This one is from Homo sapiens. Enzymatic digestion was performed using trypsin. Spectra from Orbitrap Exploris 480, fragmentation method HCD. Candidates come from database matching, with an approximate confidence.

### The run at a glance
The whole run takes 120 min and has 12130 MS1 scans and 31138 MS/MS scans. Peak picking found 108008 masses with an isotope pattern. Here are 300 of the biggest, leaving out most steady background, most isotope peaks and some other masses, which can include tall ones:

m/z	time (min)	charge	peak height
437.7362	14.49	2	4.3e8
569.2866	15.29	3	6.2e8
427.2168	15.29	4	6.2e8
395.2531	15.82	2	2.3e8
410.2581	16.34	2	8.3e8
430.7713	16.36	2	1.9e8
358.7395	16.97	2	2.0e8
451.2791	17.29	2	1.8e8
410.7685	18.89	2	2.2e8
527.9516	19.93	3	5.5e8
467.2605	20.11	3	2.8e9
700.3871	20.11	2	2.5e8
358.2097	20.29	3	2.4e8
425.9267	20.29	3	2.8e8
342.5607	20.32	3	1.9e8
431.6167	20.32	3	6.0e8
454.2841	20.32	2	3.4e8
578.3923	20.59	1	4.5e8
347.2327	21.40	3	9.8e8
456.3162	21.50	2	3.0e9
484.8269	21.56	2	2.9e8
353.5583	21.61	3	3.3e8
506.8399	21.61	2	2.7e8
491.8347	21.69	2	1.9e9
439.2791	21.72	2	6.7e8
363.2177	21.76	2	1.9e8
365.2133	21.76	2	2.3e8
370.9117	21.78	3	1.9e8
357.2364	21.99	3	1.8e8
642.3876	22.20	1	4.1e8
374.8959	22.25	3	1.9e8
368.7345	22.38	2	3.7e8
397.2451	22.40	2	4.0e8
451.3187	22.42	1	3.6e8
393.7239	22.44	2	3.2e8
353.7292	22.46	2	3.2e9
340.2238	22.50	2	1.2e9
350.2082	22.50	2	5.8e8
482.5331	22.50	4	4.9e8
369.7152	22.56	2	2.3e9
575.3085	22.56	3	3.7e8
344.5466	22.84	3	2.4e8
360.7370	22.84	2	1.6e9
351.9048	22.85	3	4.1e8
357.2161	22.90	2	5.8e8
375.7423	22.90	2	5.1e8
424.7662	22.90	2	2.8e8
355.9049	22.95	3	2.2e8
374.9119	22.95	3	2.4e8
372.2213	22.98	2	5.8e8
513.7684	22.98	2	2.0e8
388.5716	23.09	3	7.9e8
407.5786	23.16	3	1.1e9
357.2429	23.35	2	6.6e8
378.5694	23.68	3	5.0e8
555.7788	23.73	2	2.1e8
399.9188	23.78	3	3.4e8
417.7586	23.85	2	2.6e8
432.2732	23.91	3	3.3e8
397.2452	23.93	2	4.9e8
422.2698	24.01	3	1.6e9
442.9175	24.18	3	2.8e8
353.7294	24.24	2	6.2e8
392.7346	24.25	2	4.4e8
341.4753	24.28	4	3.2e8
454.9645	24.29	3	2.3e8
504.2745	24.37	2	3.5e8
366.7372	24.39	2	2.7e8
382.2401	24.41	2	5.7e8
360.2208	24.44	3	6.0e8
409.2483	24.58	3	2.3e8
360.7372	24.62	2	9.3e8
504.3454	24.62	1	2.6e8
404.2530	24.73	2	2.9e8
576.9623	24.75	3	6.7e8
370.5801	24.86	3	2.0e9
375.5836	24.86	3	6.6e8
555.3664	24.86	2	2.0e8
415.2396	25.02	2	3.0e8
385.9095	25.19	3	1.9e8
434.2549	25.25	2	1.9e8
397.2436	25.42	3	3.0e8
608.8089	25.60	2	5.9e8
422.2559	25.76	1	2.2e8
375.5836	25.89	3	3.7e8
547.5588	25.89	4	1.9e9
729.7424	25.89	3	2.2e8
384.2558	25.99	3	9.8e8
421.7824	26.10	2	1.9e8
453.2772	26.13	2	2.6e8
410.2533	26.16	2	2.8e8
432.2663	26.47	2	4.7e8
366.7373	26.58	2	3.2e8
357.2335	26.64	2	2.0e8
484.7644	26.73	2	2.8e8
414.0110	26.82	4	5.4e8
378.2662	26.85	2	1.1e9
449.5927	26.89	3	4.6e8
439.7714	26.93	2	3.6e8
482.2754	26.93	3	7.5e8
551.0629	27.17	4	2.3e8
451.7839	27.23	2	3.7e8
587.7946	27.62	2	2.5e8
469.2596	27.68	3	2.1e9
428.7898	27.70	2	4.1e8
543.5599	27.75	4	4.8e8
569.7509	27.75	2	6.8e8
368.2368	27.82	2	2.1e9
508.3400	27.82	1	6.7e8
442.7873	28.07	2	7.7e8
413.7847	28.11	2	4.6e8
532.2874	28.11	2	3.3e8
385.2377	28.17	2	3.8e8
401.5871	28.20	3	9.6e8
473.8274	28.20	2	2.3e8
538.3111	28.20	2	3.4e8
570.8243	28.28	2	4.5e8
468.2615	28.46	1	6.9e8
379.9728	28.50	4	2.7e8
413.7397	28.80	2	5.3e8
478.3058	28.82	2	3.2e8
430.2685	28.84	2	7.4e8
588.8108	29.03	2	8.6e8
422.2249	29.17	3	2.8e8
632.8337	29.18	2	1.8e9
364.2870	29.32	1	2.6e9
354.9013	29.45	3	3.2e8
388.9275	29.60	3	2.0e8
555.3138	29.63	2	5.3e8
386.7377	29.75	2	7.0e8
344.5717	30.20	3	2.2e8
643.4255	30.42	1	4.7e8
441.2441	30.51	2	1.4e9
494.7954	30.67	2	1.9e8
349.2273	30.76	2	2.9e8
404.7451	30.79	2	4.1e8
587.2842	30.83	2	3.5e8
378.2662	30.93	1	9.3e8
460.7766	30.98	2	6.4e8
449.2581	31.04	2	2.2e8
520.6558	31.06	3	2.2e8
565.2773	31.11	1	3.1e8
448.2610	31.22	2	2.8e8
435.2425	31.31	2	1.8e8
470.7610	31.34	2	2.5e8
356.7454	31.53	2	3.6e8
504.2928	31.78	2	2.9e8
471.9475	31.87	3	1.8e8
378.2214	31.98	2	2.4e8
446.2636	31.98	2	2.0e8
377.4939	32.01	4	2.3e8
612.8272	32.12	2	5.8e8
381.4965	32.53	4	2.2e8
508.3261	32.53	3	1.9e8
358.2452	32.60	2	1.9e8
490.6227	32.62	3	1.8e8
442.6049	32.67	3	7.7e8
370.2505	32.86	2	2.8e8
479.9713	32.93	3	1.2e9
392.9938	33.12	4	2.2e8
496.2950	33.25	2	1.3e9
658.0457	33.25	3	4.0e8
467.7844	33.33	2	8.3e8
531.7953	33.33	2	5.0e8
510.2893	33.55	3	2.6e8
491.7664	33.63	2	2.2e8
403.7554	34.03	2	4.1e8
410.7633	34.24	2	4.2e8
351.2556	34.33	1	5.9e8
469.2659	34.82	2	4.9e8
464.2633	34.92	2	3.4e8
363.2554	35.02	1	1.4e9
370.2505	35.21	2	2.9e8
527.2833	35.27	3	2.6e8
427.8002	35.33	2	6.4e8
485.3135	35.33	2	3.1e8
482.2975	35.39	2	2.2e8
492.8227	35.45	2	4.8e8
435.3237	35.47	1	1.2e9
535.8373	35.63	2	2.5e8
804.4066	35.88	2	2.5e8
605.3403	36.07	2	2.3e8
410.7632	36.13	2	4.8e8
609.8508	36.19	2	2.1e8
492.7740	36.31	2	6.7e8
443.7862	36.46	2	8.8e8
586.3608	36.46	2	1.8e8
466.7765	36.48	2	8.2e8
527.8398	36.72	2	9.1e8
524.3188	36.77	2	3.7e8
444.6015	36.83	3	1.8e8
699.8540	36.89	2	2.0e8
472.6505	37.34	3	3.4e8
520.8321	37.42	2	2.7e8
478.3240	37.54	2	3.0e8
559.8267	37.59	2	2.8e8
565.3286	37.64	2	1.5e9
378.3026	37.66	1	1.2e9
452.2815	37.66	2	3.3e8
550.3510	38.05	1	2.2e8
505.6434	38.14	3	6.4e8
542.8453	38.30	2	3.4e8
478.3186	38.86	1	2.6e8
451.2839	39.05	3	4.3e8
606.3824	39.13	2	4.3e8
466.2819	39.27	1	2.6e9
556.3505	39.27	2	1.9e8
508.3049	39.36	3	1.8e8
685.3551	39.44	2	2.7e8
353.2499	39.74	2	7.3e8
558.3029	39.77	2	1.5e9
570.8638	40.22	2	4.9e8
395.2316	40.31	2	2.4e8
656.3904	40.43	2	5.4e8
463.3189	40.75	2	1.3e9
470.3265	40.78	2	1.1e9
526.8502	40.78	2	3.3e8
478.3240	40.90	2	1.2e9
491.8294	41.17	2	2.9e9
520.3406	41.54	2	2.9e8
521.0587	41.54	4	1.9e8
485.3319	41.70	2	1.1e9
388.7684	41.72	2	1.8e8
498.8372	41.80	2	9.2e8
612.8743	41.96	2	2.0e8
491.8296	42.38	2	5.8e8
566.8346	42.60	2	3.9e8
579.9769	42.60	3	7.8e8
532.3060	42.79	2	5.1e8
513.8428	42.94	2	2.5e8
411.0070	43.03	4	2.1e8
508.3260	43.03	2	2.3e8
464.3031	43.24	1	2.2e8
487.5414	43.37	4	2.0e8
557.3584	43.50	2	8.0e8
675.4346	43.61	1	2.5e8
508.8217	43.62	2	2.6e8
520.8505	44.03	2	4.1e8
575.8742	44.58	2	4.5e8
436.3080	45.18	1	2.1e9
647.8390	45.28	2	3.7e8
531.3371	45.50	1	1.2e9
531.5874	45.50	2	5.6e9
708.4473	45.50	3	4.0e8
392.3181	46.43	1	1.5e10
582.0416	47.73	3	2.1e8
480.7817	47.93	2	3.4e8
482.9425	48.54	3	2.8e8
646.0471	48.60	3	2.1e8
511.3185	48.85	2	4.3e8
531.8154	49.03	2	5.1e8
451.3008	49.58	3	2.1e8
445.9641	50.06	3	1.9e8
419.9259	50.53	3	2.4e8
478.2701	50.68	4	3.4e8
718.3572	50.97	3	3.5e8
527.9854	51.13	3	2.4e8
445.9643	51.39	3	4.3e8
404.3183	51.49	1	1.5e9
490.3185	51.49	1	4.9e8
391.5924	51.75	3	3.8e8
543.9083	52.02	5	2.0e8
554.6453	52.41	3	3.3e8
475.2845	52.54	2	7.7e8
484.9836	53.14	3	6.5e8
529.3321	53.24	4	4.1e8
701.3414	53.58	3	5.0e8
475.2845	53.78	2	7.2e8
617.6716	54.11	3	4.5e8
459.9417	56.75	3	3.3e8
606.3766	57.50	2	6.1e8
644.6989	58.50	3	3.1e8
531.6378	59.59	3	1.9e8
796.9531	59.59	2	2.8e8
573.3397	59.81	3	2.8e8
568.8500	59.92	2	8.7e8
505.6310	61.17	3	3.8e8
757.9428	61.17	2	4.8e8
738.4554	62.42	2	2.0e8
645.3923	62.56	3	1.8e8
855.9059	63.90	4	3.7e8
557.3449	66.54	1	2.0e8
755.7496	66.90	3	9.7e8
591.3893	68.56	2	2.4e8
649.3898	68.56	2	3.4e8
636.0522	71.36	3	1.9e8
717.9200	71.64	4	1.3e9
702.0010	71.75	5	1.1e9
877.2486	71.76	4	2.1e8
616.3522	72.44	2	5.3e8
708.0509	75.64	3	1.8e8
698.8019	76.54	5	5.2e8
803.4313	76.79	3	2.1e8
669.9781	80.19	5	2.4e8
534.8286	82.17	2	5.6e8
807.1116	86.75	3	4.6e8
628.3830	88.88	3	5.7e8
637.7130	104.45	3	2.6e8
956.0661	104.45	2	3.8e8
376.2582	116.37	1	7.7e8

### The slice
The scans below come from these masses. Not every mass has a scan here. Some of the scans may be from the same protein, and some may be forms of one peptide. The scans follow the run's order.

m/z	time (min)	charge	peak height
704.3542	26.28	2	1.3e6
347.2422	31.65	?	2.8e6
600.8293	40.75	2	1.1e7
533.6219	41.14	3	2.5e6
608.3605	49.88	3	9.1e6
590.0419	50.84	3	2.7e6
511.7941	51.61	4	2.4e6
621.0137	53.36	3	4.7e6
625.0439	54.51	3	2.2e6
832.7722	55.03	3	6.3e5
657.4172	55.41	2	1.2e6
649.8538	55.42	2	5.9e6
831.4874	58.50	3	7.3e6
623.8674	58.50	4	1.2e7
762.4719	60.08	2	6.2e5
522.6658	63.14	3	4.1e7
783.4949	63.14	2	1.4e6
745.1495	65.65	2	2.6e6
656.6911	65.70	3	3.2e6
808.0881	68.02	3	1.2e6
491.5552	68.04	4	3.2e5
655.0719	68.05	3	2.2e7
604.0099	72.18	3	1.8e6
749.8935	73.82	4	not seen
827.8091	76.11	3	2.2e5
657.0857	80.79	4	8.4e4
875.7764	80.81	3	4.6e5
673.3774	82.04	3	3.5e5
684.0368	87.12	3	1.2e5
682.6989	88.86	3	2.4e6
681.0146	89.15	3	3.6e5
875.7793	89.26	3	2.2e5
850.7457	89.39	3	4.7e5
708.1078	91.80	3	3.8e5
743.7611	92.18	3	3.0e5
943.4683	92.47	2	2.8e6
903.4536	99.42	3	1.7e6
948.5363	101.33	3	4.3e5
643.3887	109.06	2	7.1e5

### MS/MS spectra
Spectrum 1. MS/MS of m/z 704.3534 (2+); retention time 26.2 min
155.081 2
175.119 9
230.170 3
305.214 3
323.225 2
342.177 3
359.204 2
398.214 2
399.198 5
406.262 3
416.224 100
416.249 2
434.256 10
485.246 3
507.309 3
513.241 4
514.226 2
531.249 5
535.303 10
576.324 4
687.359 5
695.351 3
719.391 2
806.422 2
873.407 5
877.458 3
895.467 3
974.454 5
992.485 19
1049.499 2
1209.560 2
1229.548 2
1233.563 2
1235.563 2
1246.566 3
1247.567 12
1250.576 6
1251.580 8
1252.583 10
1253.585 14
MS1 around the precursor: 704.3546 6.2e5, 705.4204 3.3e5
First choice: (+304.21)-ETPSSAN(+0.98)GPSR
Confidence in the match: 99%
Peak annotations:
y4: 416.22
b7: 992.49
b1: 434.26
b2: 535.30
y1: 175.12
y4-NH3: 399.20
y10: 974.45
y9: 873.41
y5: 531.25
y5-H2O: 513.24
y3-NH3: 342.18
b6: 877.46
intact tag: 305.21
a1: 406.26
prec-H2O^2: 695.35
a2: 507.31
y4-H2O: 398.21
b4: 719.39
y3: 359.20
y5-NH3: 514.23
b5: 806.42
int GP: 155.08
b8: 1049.50

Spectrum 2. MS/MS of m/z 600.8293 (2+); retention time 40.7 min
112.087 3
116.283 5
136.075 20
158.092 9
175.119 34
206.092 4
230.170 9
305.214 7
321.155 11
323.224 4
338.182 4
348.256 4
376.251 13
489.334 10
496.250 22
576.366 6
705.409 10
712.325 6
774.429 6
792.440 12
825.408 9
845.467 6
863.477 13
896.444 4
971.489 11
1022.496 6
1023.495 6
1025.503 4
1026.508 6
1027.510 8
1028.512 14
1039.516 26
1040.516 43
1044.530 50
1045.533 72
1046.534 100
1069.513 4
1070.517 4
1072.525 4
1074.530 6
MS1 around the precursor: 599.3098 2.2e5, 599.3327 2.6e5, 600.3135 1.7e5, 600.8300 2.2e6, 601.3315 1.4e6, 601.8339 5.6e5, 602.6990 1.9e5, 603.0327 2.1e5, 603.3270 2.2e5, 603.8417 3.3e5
First choice: (+304.21)-AISESAYR
Confidence in the match: 99%
Peak annotations:
y1: 175.12
y4: 496.25
Y immonium: 136.08
b6: 863.48
b1: 376.25
b5: 792.44
y2-NH3: 321.16
b4: 705.41
b2: 489.33
y7: 825.41
y1-NH3: 158.09
intact tag: 305.21
b5-H2O: 774.43
y6: 712.33
b6-H2O: 845.47
b3: 576.37
y2: 338.18
a1: 348.26
R-NH3 immonium: 112.09

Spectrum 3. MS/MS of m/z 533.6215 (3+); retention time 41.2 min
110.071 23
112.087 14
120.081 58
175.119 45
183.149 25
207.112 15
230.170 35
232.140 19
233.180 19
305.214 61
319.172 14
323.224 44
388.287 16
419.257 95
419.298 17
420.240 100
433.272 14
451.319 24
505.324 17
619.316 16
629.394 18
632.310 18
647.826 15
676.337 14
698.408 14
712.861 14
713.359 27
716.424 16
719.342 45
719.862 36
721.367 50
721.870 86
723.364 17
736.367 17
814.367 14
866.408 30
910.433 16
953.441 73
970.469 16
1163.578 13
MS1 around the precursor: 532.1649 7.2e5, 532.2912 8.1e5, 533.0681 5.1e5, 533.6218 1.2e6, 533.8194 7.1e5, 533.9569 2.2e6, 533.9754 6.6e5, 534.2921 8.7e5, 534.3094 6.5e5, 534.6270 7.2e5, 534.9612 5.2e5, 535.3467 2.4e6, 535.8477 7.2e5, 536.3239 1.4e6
First choice: (+304.21)-GGPISFSSSRSGR
Confidence in the match: 99%
Peak annotations:
b2: 419.26
y9-NH3: 953.44
intact tag: 305.21
F immonium: 120.08
y1: 175.12
y7-NH3: 719.34
y8-NH3: 866.41
y2: 232.14
b4: 629.39
y6-NH3: 632.31
y7: 736.37
y12^2: 619.32
y9: 970.47
b5: 716.42
b5-H2O: 698.41
y3: 319.17
R-NH3 immonium: 112.09
y11-NH3: 1163.58

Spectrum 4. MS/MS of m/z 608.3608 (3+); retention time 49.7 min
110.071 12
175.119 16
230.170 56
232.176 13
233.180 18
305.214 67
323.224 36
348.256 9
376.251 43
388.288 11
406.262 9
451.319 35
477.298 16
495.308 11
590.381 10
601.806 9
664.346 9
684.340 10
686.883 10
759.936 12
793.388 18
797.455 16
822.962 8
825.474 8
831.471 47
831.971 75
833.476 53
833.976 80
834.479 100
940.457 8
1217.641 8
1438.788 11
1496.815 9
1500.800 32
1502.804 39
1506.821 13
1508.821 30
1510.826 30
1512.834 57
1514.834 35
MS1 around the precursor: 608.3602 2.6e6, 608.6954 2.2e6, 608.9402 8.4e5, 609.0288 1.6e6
First choice: (+304.21)-TEEEFK(+304.21)K(+304.21)
Confidence in the match: 90%
Peak annotations:
intact tag: 305.21
y1: 451.32
b4: 793.39
b6^2: 686.88
b1: 406.26
b3: 664.35
b5: 940.46

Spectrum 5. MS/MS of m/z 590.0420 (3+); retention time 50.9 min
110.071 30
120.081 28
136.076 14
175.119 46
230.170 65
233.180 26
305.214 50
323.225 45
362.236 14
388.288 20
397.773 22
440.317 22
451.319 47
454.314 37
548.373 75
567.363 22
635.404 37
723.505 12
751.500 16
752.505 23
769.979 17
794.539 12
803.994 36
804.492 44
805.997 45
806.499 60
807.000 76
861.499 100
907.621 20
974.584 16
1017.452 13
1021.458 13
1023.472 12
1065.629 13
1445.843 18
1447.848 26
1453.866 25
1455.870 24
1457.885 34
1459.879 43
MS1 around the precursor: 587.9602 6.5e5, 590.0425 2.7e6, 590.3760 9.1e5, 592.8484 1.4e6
First choice: (+304.21)-GK(+304.21)LPESPK(+304.21)
Confidence in the match: 99%
Peak annotations:
y5: 861.50
y2: 548.37
intact tag: 305.21
y1: 451.32
y3: 635.40
b3^2: 454.31
b2^2: 397.77
b5^2: 567.36
b3: 907.62
y6: 974.58
b1: 362.24
b2: 794.54

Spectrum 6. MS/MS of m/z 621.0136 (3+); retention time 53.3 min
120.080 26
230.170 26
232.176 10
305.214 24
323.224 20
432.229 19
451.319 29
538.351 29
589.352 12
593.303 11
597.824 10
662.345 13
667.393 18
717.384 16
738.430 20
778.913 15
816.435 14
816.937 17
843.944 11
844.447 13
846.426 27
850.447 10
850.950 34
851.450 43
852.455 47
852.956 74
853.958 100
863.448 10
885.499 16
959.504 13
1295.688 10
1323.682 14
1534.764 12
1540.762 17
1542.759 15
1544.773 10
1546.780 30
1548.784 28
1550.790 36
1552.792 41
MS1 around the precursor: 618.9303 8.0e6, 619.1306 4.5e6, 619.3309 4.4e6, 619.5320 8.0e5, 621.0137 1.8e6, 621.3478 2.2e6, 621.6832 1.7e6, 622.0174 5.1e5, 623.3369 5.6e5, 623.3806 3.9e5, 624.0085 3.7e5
First choice: (+304.21)-ASRDEIFAQ(+0.98)SK(+304.21)
Confidence in the match: 99%
Peak annotations:
y2: 538.35
y1: 451.32
b5-NH3: 846.43
F immonium: 120.08
intact tag: 305.21
y4: 738.43
b5^2: 432.23
y3: 667.39
y5: 885.50
b4-NH3: 717.38
b9: 1323.68
b9^2: 662.35
b6-NH3: 959.50
a9: 1295.69
b5: 863.45
b8^2: 597.82

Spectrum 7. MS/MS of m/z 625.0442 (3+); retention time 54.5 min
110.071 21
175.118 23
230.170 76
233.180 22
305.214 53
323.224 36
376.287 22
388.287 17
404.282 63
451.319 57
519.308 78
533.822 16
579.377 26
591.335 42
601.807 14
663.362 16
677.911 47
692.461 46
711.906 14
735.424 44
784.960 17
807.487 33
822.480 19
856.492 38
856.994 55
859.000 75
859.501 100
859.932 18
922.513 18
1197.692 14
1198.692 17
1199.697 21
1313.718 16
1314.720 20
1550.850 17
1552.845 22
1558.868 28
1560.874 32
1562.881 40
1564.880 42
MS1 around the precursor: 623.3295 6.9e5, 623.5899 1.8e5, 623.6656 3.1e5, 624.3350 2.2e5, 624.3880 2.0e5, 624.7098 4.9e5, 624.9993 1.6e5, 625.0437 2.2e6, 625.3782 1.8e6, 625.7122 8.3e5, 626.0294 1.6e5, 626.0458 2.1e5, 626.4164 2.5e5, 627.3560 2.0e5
First choice: (+304.21)-VN(+0.98)K(+304.21)DDIQK(+304.21)
Confidence in the match: 99%
Peak annotations:
b2: 519.31
b1: 404.28
y1: 451.32
intact tag: 305.21
y6^2: 677.91
y3: 692.46
y7^2: 735.42
b5^2: 591.34
y4: 807.49
y2: 579.38
a1: 376.29
y5: 922.51
b4^2: 533.82
int N(+0.98)K(+304.21)D: 663.36
b7^2: 711.91

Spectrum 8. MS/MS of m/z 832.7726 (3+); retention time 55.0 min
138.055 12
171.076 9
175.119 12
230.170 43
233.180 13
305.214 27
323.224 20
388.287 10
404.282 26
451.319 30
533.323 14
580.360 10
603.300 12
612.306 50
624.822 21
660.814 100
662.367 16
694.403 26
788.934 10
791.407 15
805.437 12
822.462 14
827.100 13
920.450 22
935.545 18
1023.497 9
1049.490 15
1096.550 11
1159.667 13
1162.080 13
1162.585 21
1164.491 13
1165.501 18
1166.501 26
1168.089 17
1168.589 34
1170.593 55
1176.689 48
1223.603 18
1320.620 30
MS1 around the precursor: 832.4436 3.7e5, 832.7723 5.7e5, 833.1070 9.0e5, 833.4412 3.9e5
First choice: (+304.21)-VEEEEERN(+0.98)QILQNEK(+304.21)
Confidence in the match: 99%
Peak annotations:
b8^2: 660.81
y7: 1176.69
b8: 1320.62
y1: 451.32
intact tag: 305.21
b1: 404.28
y3: 694.40
b5: 920.45
y5: 935.55
b3: 662.37
b4: 791.41
b6: 1049.49
b2: 533.32
y4: 822.46
prec-NH3^3: 827.10
y7-NH3: 1159.67
b7^2: 603.30
y4-NH3: 805.44
y10^2: 788.93
y2: 580.36
b14^2: 1023.50

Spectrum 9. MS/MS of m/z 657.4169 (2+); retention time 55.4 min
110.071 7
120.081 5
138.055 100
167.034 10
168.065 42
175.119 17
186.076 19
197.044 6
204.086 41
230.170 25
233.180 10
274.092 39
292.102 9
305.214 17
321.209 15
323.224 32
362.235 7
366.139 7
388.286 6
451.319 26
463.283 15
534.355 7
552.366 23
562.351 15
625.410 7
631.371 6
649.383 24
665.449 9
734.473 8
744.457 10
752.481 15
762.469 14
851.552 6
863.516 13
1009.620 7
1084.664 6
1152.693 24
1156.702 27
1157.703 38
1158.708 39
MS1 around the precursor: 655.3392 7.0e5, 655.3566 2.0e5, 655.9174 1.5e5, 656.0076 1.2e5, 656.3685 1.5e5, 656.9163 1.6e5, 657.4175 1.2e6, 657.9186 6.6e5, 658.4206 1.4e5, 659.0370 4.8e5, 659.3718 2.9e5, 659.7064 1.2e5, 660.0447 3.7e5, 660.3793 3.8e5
First choice: (+304.21)-GTVSLTK(+304.21)
Confidence in the match: 90%
Other contenders: (+304.21)-GTVSITK(+304.21) 10%
Peak annotations, taking the likeliest candidate:
y1: 451.32
b4: 649.38
y2: 552.37
intact tag: 305.21
b3: 562.35
b2: 463.28
y4: 752.48
b5: 762.47
b6: 863.52
b5-H2O: 744.46
y3: 665.45
y4-H2O: 734.47
b1: 362.24
a3: 534.36
y5: 851.55
b4-H2O: 631.37

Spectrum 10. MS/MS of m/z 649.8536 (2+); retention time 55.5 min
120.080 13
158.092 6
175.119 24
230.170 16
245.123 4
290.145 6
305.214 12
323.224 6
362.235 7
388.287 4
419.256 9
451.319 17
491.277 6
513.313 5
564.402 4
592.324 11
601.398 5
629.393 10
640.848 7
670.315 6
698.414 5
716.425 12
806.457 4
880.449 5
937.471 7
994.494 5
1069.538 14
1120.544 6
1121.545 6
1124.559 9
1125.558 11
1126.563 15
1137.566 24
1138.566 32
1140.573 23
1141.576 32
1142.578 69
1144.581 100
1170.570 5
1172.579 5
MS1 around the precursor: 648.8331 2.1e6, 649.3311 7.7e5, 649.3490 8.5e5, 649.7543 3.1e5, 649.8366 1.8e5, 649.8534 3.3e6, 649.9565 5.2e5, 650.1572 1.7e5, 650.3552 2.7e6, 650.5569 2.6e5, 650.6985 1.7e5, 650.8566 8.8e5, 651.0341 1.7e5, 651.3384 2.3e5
Relative to scan 3, the neutral mass is about 300.15 Da lighter. The peaks in common include that scan's b2, b4, b5 and y1. Shifted by that mass: that scan's y9 to 670.32 (y6 here).
First choice: (+304.21)-GGPISFSSSR
Confidence in the match: 99%
Peak annotations:
y1: 175.12
F immonium: 120.08
intact tag: 305.21
b5: 716.43
b4: 629.39
b2: 419.26
b1: 362.24
prec-H2O^2: 640.85
y9: 937.47
y6: 670.32
y1-NH3: 158.09
b5-H2O: 698.41
a4: 601.40
y8: 880.45
y2-NH3: 245.12

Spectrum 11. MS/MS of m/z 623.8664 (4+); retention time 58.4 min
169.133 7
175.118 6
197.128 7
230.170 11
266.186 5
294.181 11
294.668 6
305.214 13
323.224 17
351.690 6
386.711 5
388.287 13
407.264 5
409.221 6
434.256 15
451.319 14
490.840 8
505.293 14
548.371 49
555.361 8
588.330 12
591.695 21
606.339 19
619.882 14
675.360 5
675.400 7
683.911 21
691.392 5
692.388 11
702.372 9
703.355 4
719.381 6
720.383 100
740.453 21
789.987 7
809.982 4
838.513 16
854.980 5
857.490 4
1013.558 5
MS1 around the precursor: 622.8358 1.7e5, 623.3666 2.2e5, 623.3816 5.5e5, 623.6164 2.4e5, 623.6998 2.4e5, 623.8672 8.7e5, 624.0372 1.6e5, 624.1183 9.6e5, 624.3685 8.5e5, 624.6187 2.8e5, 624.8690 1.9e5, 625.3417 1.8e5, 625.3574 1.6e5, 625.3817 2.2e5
First choice: (+304.21)-EATNPPVIQEEK(+304.21)PK(+304.21)
Confidence in the match: 99%
Peak annotations:
b4: 720.38
y2: 548.37
y10^3: 591.70
y6^2: 683.91
y7^2: 740.45
b3: 606.34
y9^2: 838.51
b1: 434.26
y5^2: 619.88
y1: 451.32
b2: 505.29
intact tag: 305.21
b3-H2O: 588.33
int PPV: 294.18
a4: 692.39
b4-H2O: 702.37
y4^2: 555.36
y3^2: 490.84
int PV: 197.13
y8^2: 789.99
int PV-CO: 169.13
y6-NH3^2: 675.40
int EEK(+304.21): 691.39
b7: 1013.56
int PPVI: 407.26
b4-NH3: 703.36

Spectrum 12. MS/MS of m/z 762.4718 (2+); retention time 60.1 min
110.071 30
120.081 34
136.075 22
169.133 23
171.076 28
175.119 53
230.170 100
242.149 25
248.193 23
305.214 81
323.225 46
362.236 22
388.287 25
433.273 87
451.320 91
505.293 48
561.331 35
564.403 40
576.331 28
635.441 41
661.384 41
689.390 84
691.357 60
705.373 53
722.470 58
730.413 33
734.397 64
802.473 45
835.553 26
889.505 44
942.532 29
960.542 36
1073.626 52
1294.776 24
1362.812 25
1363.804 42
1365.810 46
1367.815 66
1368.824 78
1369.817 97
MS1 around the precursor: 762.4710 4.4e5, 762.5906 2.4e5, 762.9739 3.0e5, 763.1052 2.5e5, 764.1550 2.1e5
First choice: (+304.21)-QQQLSALK(+304.21)
Confidence in the match: 99%
Peak annotations:
y1: 451.32
b1: 433.27
b3: 689.39
intact tag: 305.21
y4: 722.47
b7: 1073.63
b4: 802.47
b5: 889.51
y3: 635.44
y2: 564.40
b6: 960.54
b2: 561.33
b6-H2O: 942.53
y5: 835.55

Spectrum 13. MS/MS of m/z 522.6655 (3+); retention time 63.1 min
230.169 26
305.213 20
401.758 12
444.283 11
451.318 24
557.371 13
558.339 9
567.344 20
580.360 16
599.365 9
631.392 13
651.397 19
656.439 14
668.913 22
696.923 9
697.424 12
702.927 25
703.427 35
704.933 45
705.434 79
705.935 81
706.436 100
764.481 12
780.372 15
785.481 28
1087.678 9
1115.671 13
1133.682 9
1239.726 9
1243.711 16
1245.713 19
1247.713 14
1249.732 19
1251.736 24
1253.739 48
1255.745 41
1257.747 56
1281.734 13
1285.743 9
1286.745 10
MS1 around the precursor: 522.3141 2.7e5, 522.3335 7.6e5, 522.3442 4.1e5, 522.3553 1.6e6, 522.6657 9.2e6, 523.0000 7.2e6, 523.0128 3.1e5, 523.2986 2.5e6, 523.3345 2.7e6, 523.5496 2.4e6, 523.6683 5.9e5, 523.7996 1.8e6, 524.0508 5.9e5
First choice: (+304.21)-LRVELAEK(+304.21)
Confidence in the match: 99%
Peak annotations:
b4-NH3: 785.48
y1: 451.32
intact tag: 305.21
y3: 651.40
y2: 580.36
b3-NH3: 656.44
b2-NH3: 557.37
b7: 1115.67
b4^2: 401.76
y4: 764.48
a7: 1087.68
b7^2: 558.34

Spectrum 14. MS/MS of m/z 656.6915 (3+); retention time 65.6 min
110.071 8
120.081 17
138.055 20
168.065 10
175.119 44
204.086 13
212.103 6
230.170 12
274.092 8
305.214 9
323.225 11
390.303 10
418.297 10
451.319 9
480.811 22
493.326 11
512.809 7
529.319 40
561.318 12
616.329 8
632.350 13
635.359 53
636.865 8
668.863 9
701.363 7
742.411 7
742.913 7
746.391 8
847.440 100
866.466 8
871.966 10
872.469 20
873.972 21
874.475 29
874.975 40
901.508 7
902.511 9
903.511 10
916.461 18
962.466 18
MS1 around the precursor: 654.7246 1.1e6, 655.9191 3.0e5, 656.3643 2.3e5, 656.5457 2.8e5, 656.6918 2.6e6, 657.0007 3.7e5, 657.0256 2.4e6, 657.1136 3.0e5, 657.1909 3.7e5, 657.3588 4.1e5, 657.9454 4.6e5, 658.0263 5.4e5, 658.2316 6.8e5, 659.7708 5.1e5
First choice: (+304.21)-LM(+15.99)ATLRN(+0.98)TNPNFVR
Confidence in the match: 99%
Peak annotations:
y7: 847.44
prec-CH4SO^3: 635.36
y1: 175.12
y8: 962.47
F immonium: 120.08
y5: 632.35
b7^2: 561.32
a1: 390.30
b1: 418.30
intact tag: 305.21
b9^2: 668.86
y6: 746.39
y10^2: 616.33

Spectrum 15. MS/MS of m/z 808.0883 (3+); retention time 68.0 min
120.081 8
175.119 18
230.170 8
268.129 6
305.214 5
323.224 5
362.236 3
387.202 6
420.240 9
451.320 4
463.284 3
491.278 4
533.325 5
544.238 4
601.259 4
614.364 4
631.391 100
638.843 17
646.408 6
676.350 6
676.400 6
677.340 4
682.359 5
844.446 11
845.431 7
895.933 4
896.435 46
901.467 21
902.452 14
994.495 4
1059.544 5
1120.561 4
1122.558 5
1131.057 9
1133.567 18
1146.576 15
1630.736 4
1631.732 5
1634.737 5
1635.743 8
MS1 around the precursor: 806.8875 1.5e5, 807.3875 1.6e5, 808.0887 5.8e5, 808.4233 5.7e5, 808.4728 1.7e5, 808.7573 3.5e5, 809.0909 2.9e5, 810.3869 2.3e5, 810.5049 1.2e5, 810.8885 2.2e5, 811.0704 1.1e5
First choice: (+304.21)-GTVNVTREDSPSEDPVFLR
Confidence in the match: 90%
Peak annotations:
y5: 631.39
b14^2: 896.44
y1: 175.12
b9^2: 638.84
y10: 1146.58
F immonium: 120.08
b10^2: 682.36
y9: 1059.54
intact tag: 305.21
b16^2: 994.50
y5-NH3: 614.36
b1: 362.24
b2: 463.28

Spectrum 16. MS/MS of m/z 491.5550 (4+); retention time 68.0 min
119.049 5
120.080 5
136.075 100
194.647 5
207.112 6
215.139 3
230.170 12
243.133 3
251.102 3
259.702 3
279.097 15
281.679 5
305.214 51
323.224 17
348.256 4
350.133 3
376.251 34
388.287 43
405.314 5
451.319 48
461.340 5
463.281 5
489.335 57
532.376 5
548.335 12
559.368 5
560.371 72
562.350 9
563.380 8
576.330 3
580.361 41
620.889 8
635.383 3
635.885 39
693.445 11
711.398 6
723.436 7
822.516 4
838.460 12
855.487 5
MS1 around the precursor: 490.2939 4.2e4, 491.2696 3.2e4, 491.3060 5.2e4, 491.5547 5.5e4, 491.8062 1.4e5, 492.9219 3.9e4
First choice: (+304.21)-ALAYDK(+304.21)LEK(+304.21)
Confidence in the match: 99%
Peak annotations:
Y immonium: 136.08
b3: 560.37
b2: 489.34
intact tag: 305.21
y1: 451.32
y2: 580.36
b6^2: 635.89
b1: 376.25
int YD: 279.10
int DK(+304.21): 548.34
b5: 838.46
y3: 693.45
y2-H2O: 562.35
y4^2: 563.38
y5^2: 620.89
b4: 723.44
int YDK(+304.21): 711.40
a3: 532.38
y2-H2O^2: 281.68
a2: 461.34
a1: 348.26
int LE-CO: 215.14
int AYD: 350.13
int YD-CO: 251.10
int LE: 243.13

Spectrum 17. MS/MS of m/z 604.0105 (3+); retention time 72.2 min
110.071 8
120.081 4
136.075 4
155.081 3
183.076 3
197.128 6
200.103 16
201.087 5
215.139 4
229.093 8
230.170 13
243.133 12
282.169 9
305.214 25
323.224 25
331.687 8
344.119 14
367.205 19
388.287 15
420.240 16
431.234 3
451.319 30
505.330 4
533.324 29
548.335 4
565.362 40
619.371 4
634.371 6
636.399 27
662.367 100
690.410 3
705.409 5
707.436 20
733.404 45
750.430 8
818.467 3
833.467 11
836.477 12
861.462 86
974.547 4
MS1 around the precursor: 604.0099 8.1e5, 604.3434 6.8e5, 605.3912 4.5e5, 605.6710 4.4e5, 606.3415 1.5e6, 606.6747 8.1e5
First choice: (+304.21)-DLEAQIEAANK(+304.21)
Confidence in the match: 99%
Peak annotations:
b3: 662.37
b5: 861.46
b4: 733.40
y2: 565.36
y1: 451.32
b2: 533.32
y3: 636.40
intact tag: 305.21
y4: 707.44
int AQ: 200.10
b1: 420.24
int LE: 243.13
y5: 836.48
a5: 833.47
a3: 634.37
int EA: 201.09
a4: 705.41
y2-NH3: 548.34
b6: 974.55
y3-NH3: 619.37
int LE-CO: 215.14
a2: 505.33
y4-NH3: 690.41
int EA-H2O: 183.08
y5-H2O: 818.47

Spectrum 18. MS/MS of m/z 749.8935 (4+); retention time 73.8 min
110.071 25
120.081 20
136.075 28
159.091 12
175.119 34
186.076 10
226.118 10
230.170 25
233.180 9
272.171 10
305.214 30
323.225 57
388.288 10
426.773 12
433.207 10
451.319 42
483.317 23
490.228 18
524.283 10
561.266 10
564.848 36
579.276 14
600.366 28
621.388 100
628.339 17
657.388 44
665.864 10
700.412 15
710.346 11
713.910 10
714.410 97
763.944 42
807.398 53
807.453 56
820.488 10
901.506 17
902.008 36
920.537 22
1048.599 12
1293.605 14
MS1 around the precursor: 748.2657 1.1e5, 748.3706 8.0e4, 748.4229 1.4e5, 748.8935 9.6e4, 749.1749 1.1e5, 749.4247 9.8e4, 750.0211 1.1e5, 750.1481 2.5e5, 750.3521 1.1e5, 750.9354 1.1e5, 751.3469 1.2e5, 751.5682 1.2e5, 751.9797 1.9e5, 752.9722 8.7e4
First choice: no confident match

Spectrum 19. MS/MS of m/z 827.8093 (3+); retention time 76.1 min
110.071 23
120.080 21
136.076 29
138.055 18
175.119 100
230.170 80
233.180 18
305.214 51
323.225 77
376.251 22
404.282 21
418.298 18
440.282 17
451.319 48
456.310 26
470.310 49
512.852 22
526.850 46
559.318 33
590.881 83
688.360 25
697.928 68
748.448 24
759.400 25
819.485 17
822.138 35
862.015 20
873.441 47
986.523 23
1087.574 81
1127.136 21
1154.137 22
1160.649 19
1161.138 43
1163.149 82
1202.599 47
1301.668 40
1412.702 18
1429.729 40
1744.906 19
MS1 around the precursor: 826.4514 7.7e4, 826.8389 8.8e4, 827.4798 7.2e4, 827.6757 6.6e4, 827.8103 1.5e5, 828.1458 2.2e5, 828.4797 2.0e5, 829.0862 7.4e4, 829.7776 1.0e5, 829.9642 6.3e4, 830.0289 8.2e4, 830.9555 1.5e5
First choice: (+304.21)-K(+304.21)TTLQVDTLNAELAAER
Confidence in the match: 99%
Peak annotations:
y1: 175.12
b5^2: 590.88
y10: 1087.57
b7^2: 697.93
intact tag: 305.21
b3^2: 470.31
y11: 1202.60
y8: 873.44
b4^2: 526.85
y13: 1429.73
y12: 1301.67
prec-NH3^3: 822.14
y5: 559.32
y6: 688.36
y7: 759.40
b8^2: 748.45
y9: 986.52
b10^2: 862.02
y16: 1744.91
y13-NH3: 1412.70

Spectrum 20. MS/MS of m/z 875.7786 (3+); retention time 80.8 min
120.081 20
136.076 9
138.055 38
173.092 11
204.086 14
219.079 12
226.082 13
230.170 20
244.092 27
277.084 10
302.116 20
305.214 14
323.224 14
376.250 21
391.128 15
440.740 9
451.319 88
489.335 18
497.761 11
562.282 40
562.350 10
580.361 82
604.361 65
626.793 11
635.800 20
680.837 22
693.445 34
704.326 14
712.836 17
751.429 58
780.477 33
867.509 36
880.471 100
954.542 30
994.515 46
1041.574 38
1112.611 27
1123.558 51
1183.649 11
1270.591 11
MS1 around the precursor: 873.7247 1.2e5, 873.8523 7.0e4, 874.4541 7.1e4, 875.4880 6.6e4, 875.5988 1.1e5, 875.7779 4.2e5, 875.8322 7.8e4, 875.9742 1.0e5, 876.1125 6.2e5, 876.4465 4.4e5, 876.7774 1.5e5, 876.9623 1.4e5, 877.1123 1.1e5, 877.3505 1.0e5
First choice: (+304.21)-ALDFENEM(+15.99)ATAASSSSLEK(+304.21)
Confidence in the match: 99%
Peak annotations:
b5: 880.47
y1: 451.32
y2: 580.36
b3: 604.36
b4: 751.43
b7: 1123.56
b6: 994.52
y7: 1041.57
y5: 867.51
y3: 693.45
y4: 780.48
y6: 954.54
int EN: 244.09
y8: 1112.61
b1: 376.25
F immonium: 120.08
b2: 489.34
int NEM(+15.99): 391.13
intact tag: 305.21
int EN-H2O: 226.08
int M(+15.99)A: 219.08
y9: 1183.65
b8: 1270.59
int AT: 173.09
y2-H2O: 562.35
int EM(+15.99): 277.08

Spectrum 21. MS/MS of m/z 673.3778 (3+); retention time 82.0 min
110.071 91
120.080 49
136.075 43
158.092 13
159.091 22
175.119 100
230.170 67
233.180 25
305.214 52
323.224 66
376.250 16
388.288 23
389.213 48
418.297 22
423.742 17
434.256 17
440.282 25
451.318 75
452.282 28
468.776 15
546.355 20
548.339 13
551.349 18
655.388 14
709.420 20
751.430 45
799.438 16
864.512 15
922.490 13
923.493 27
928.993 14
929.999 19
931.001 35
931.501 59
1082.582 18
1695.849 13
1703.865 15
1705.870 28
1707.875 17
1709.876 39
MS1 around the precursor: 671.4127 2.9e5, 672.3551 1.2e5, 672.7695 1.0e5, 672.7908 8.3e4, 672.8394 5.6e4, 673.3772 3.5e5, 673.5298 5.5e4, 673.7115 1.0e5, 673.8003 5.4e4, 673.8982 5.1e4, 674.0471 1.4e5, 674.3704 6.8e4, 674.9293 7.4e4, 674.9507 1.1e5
First choice: (+304.21)-FVAELW(+31.99)K(+304.21)DVDR
Confidence in the match: 90%
Peak annotations:
y1: 175.12
intact tag: 305.21
F immonium: 120.08
y3: 389.21
b4: 751.43
b1: 452.28
W immonium: 159.09
b6: 1082.58
b2: 551.35
y5^2: 468.78
b5: 864.51
y1-NH3: 158.09

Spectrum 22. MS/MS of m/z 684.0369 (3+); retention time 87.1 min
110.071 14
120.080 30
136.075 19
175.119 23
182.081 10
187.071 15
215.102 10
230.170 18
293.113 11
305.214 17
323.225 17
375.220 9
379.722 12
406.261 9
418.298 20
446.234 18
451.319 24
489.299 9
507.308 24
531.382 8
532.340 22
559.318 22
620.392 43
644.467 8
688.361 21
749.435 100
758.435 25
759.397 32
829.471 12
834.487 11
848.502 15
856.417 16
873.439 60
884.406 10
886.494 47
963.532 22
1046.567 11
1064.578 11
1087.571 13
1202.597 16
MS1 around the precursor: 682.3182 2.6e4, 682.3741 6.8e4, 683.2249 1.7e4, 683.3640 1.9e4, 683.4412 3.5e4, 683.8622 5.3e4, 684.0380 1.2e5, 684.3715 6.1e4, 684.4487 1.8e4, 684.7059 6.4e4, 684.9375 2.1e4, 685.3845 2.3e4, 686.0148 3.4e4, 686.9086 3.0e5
Relative to scan 19, this peptide measures about 431.32 Da lighter. Shared peaks include scan 19's y1, y5, y6, y7, y8, y10 and y11.
First choice: (+304.21)-TTLQ(+0.98)VDTLNAELAAER
Confidence in the match: 99%
Peak annotations:
b4: 749.44
y8: 873.44
b3: 620.39
y7: 759.40
b2: 507.31
y1: 175.12
b6: 963.53
y5: 559.32
y6: 688.36
y4: 446.23
intact tag: 305.21
y11: 1202.60
y8-NH3: 856.42
b5: 848.50
y10: 1087.57
b7: 1064.58
b7-H2O: 1046.57
int VD: 215.10
b2-H2O: 489.30
b1: 406.26

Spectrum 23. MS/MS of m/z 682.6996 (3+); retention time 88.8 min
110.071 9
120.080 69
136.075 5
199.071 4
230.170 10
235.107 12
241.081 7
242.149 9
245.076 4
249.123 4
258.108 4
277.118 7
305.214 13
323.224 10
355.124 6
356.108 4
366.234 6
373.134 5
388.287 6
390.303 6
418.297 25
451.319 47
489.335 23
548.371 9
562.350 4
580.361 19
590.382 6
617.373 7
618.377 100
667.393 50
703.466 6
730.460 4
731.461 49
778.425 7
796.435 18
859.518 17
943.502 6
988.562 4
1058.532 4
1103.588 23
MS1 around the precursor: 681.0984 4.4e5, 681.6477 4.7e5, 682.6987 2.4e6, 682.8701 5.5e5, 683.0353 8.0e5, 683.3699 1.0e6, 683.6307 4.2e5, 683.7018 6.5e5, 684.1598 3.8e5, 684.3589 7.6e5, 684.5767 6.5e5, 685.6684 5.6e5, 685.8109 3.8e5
First choice: (+304.21)-IAELQEDFESEK(+304.21)
Confidence in the match: 99%
Peak annotations:
b3: 618.38
F immonium: 120.08
y3: 667.39
b4: 731.46
y1: 451.32
b1: 418.30
b7: 1103.59
b2: 489.34
y2: 580.36
y4: 796.44
b5: 859.52
intact tag: 305.21
int LQ: 242.15
y4-H2O: 778.43
int FE: 277.12
a1: 390.30
a3: 590.38
int QED-H2O: 355.12
a4: 703.47
y5: 943.50
int QED: 373.13
int FE-CO: 249.12
int ED: 245.08
int QE: 258.11
y2-H2O: 562.35
b6: 988.56
y6: 1058.53

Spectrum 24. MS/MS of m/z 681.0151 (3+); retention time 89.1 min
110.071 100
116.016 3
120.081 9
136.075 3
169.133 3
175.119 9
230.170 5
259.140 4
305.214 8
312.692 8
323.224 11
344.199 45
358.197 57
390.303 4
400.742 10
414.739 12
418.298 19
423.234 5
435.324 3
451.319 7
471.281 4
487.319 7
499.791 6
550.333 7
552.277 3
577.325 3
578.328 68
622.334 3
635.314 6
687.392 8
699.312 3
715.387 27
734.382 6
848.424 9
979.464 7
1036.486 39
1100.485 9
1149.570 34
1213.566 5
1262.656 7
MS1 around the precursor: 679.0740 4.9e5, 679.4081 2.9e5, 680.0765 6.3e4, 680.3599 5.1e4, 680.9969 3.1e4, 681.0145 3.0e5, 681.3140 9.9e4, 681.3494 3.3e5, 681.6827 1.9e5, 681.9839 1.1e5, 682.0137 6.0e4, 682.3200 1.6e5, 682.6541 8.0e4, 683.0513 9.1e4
First choice: (+304.21)-LC(+57.02)HLLGMNVM(+15.99)EFTR
Confidence in the match: 99%
Peak annotations:
H immonium: 110.07
b2: 578.33
b3^2: 358.20
y9-CH4SO: 1036.49
y10-CH4SO: 1149.57
b3: 715.39
b1: 418.30
b4^2: 414.74
F immonium: 120.08
y1: 175.12
y7-CH4SO: 848.42
y9: 1100.49
intact tag: 305.21
a3: 687.39
y8-CH4SO: 979.46
a2: 550.33
y11-CH4SO: 1262.66
b6^2: 499.79
y5-CH4SO: 635.31
y6-CH4SO: 734.38
y10: 1213.57
y3: 423.23
b5^2: 471.28
a1: 390.30
y2-NH3: 259.14
y4: 552.28
b8^2: 622.33
y5: 699.31

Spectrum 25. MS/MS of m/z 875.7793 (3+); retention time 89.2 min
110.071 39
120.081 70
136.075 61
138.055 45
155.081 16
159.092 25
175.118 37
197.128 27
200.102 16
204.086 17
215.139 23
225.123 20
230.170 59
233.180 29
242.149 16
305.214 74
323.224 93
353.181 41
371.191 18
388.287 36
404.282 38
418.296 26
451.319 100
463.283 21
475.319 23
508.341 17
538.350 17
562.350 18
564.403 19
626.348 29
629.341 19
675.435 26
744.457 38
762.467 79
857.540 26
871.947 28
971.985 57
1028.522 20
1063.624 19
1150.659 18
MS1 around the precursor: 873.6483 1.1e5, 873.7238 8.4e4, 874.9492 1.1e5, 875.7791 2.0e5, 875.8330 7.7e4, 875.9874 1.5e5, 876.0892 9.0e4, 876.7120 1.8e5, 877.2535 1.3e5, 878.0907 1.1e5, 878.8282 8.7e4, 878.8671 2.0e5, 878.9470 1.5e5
First choice: ELQAQIAELQEDFESEK(+304.21)ASR
Confidence in the match: 90%
Peak annotations:
intact tag: 305.21
F immonium: 120.08
y14^2: 971.99
b3-H2O: 353.18
y1: 175.12
y12^2: 871.95
a2: 215.14
b2-H2O: 225.12
y15^2: 1028.52
y8^2: 629.34
b3: 371.19

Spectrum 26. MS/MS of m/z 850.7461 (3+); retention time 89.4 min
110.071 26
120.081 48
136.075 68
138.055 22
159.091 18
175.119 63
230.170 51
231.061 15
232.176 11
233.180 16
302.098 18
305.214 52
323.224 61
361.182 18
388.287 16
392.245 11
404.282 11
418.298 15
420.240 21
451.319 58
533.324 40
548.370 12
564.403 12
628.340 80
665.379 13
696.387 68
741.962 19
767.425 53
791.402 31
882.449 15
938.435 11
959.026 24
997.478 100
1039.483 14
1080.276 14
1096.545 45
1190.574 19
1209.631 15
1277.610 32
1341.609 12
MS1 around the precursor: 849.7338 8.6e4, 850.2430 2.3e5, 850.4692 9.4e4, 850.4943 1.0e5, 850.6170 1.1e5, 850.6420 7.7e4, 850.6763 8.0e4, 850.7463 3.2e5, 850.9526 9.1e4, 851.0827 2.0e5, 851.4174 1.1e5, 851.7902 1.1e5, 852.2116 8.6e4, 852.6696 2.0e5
First choice: (+304.21)-DLYAN(+0.98)N(+0.98)VLSGGTTM(+15.99)YPGIADR
Confidence in the match: 99%
Peak annotations:
b6: 997.48
y6: 628.34
Y immonium: 136.08
b3: 696.39
y1: 175.12
b4: 767.43
intact tag: 305.21
b7: 1096.55
b2: 533.32
y13-CH4SO: 1277.61
y7: 791.40
b1: 420.24
y12-CH4SO: 1190.57
int AN(+0.98)N(+0.98): 302.10
y3: 361.18
int N(+0.98)N(+0.98): 231.06
b5: 882.45
b8: 1209.63
y9: 1039.48
y13: 1341.61
y8: 938.44
a1: 392.25

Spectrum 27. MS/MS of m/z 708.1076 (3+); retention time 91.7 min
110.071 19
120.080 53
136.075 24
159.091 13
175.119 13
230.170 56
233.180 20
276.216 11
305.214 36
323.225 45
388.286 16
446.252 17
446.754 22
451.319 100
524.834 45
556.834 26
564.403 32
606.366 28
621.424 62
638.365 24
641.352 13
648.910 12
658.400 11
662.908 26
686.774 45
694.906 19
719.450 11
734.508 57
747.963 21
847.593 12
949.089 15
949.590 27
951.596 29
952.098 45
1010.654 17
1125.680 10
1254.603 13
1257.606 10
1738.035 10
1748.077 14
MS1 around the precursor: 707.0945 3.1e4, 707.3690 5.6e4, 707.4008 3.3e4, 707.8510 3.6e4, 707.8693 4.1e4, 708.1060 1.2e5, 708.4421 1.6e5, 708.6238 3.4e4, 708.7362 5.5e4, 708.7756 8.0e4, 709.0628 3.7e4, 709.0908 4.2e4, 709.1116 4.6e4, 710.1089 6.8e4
First choice: (+304.21)-M(+15.99)K(+304.21)LDYILGLK(+304.21)
Confidence in the match: 99%
Peak annotations:
y1: 451.32
y3: 621.42
y4: 734.51
prec-CH4SO^3: 686.77
intact tag: 305.21
y2: 564.40
b4^2: 556.83
Y immonium: 136.08
b5^2: 638.37
b6^2: 694.91
y6: 1010.65
y5: 847.59
y7: 1125.68

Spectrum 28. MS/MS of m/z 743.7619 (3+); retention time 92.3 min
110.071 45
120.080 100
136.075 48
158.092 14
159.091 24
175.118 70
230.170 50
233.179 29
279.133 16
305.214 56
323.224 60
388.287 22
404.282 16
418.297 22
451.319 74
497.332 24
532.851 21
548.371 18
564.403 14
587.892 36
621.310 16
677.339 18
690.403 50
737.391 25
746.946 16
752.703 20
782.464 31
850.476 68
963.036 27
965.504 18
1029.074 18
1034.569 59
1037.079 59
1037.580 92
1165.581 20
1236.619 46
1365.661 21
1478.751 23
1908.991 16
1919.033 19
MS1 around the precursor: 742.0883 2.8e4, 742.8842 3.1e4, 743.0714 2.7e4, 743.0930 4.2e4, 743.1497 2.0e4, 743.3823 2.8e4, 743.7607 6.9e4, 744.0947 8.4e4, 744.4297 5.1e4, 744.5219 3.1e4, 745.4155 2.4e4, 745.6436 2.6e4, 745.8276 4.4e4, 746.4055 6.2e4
First choice: (+304.21)-K(+304.21)LE(+14.02)AAEDIAYQLSR
Confidence in the match: 70%
Peak annotations:
y1: 175.12
y7: 850.48
intact tag: 305.21
b7^2: 690.40
Y immonium: 136.08
y11: 1236.62
b9^2: 782.46
y6: 737.39
b3^2: 497.33
b4^2: 532.85
y10: 1165.58
y8: 965.50
b8^2: 746.95
y1-NH3: 158.09

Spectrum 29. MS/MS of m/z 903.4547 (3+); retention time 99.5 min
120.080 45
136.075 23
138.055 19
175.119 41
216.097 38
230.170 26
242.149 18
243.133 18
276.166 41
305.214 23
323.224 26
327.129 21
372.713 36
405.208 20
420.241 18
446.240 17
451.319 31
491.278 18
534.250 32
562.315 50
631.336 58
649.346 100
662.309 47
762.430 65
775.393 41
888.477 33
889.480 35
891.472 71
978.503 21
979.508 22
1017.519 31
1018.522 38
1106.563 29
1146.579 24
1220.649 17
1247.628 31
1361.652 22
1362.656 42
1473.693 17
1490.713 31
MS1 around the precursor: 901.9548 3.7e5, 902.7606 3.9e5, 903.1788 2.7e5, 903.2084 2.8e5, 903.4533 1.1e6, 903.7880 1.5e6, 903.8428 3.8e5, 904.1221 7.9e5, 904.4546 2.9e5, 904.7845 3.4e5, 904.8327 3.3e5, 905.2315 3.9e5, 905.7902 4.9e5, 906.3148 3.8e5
First choice: (+304.21)-DAASLESQLQDTQELLQEETR
Confidence in the match: 99%
Peak annotations:
b4: 649.35
b6: 891.47
b5: 762.43
b4-H2O: 631.34
b3: 562.32
y5: 662.31
y6: 775.39
y1: 175.12
y2: 276.17
int SQ: 216.10
y8 M+1: 1018.52
y7 M+1: 889.48
y7: 888.48
y4: 534.25
y8: 1017.52
b8: 1106.56
intact tag: 305.21
y11: 1361.65
b7 M+1: 979.51
b7: 978.50
y3: 405.21
b2: 491.28
int LE: 243.13
b1: 420.24
int QL: 242.15

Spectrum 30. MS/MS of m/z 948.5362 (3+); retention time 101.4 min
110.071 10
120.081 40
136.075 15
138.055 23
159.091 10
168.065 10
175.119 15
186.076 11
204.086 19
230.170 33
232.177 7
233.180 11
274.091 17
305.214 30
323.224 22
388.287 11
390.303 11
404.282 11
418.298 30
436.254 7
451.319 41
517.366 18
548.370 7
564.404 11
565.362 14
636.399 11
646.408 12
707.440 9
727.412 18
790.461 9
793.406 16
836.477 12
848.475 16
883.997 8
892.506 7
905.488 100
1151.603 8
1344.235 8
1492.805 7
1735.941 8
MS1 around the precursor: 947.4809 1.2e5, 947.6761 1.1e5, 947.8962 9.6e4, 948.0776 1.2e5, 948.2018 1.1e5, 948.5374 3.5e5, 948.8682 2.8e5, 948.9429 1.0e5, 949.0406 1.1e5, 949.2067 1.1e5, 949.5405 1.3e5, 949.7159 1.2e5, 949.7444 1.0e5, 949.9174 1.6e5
Compared with scan 17, this peptide measures about 1033.58 Da heavier. The peaks in common include scan 17's y1, y2, y3, y4 and y5.
First choice: (+304.21)-MEIDLK(+304.21)DLEAQIEAANK(+304.21)
Confidence in the match: 99%
Peak annotations:
y1: 451.32
intact tag: 305.21
b7^2: 727.41
b4: 793.41
b9^2: 848.48
y2: 565.36
y5: 836.48
y3: 636.40
int K(+304.21)DLE: 790.46
y4: 707.44
b10^2: 884.00
b1: 436.25

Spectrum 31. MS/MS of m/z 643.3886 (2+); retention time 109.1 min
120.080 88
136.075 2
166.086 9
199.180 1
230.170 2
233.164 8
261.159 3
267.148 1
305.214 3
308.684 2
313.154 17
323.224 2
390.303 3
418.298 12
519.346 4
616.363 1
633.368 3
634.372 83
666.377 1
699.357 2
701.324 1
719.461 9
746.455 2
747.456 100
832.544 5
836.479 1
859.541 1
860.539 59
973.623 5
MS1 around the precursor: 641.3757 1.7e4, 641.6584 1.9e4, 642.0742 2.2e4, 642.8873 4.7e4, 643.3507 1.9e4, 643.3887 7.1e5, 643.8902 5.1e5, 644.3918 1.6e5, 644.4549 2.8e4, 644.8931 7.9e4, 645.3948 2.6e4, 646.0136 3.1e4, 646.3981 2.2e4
First choice: (+304.21)-ITDIIIFF
Confidence in the match: 99%
Peak annotations:
b4: 747.46
F immonium: 120.08
b3: 634.37
b5: 860.54
y2: 313.15
b1: 418.30
a4: 719.46
y1: 166.09
int IF-CO: 233.16
a5: 832.54
b6: 973.62
b2: 519.35
a1: 390.30
int IF: 261.16
intact tag: 305.21
b3-H2O: 616.36

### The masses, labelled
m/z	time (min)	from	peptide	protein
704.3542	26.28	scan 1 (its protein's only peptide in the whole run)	(+304.21)-ETPSSAN(+0.98)GPSR	BAG3 (rests on one peptide)
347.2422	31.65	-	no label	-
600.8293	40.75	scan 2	(+304.21)-AISESAYR	MYH10
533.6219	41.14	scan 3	(+304.21)-GGPISFSSSRSGR	MYH10
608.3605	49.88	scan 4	(+304.21)-TEEEFK(+304.21)K(+304.21)	PDIA3 (or a close relative)
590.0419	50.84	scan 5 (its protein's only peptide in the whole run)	(+304.21)-GK(+304.21)LPESPK(+304.21)	UBTF (rests on one peptide)
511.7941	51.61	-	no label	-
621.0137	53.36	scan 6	(+304.21)-ASRDEIFAQ(+0.98)SK(+304.21)	MYH10
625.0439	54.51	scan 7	(+304.21)-VN(+0.98)K(+304.21)DDIQK(+304.21)	MYH10 (or a close relative)
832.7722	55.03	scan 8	(+304.21)-VEEEEERN(+0.98)QILQNEK(+304.21)	MYH10
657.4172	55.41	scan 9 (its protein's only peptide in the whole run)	(+304.21)-GTVSLTK(+304.21)	DHRS7 (or a close relative) (rests on one peptide)
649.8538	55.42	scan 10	(+304.21)-GGPISFSSSR	MYH10
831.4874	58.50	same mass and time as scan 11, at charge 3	(+304.21)-EATNPPVIQEEK(+304.21)PK(+304.21)	PDIA3
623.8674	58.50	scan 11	(+304.21)-EATNPPVIQEEK(+304.21)PK(+304.21)	PDIA3
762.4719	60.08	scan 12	(+304.21)-QQQLSALK(+304.21)	MYH10
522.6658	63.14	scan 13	(+304.21)-LRVELAEK(+304.21)	MYH10
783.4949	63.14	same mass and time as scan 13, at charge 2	(+304.21)-LRVELAEK(+304.21)	MYH10
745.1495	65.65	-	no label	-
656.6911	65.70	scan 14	(+304.21)-LM(+15.99)ATLRN(+0.98)TNPNFVR	MYH10 (or a close relative)
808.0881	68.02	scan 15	(+304.21)-GTVNVTREDSPSEDPVFLR	PRKG1
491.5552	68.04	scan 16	(+304.21)-ALAYDK(+304.21)LEK(+304.21)	MYH10
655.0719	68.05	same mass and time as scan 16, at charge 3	(+304.21)-ALAYDK(+304.21)LEK(+304.21)	MYH10
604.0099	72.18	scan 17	(+304.21)-DLEAQIEAANK(+304.21)	MYH10
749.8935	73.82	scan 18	no label	-
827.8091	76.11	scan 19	(+304.21)-K(+304.21)TTLQVDTLNAELAAER	MYH10
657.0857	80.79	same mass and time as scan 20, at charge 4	(+304.21)-ALDFENEM(+15.99)ATAASSSSLEK(+304.21)	ACTA2 (or a close relative)
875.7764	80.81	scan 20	(+304.21)-ALDFENEM(+15.99)ATAASSSSLEK(+304.21)	ACTA2 (or a close relative)
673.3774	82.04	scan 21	(+304.21)-FVAELW(+31.99)K(+304.21)DVDR	MYH10
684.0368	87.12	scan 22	(+304.21)-TTLQ(+0.98)VDTLNAELAAER	MYH10
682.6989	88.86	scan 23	(+304.21)-IAELQEDFESEK(+304.21)	MYH10
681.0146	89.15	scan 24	(+304.21)-LC(+57.02)HLLGMNVM(+15.99)EFTR	MYH10
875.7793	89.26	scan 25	ELQAQIAELQEDFESEK(+304.21)ASR	MYH10
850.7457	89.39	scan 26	(+304.21)-DLYAN(+0.98)N(+0.98)VLSGGTTM(+15.99)YPGIADR	ACTA2 (or a close relative)
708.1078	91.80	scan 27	(+304.21)-M(+15.99)K(+304.21)LDYILGLK(+304.21)	RPS9
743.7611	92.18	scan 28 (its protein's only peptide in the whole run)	(+304.21)-K(+304.21)LE(+14.02)AAEDIAYQLSR (uncertain)	PHB1, if the peptide is right (rests on one peptide)
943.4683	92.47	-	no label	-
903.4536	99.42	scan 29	(+304.21)-DAASLESQLQDTQELLQEETR	MYH10
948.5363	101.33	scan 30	(+304.21)-MEIDLK(+304.21)DLEAQIEAANK(+304.21)	MYH10
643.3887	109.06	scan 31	(+304.21)-ITDIIIFF	MYH10

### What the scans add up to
- Scans 2, 3, 6, 7, 8, 10, 12, 13, 14, 16, 17, 19, 21, 22, 23, 24, 25, 29, 30 and 31: 20 peptides of Myosin-10 (MYH10, P35580). These scans cover residues 71-78, 156-163, 381-394, 614-624, 664-677, 786-793, 810-817, 931-945, 1115-1134, 1274-1281, 1309-1329, 1412-1420, 1622-1638, 1666-1676, 1761-1777 and 1931-1943 of its 1976 residues. 2 of the peptides could also come from a close relative.
- Scans 4 and 11: 2 peptides of Protein disulfide-isomerase A3 (PDIA3, P30101). These scans cover residues 141-147 and 483-496 of its 505 residues. 1 of the peptides could also come from a close relative.
- Scans 20 and 26: 2 peptides of Actin, aortic smooth muscle (ACTA2, P62736). These scans cover residues 222-240 and 294-314 of its 377 residues. Each could also come from a close relative.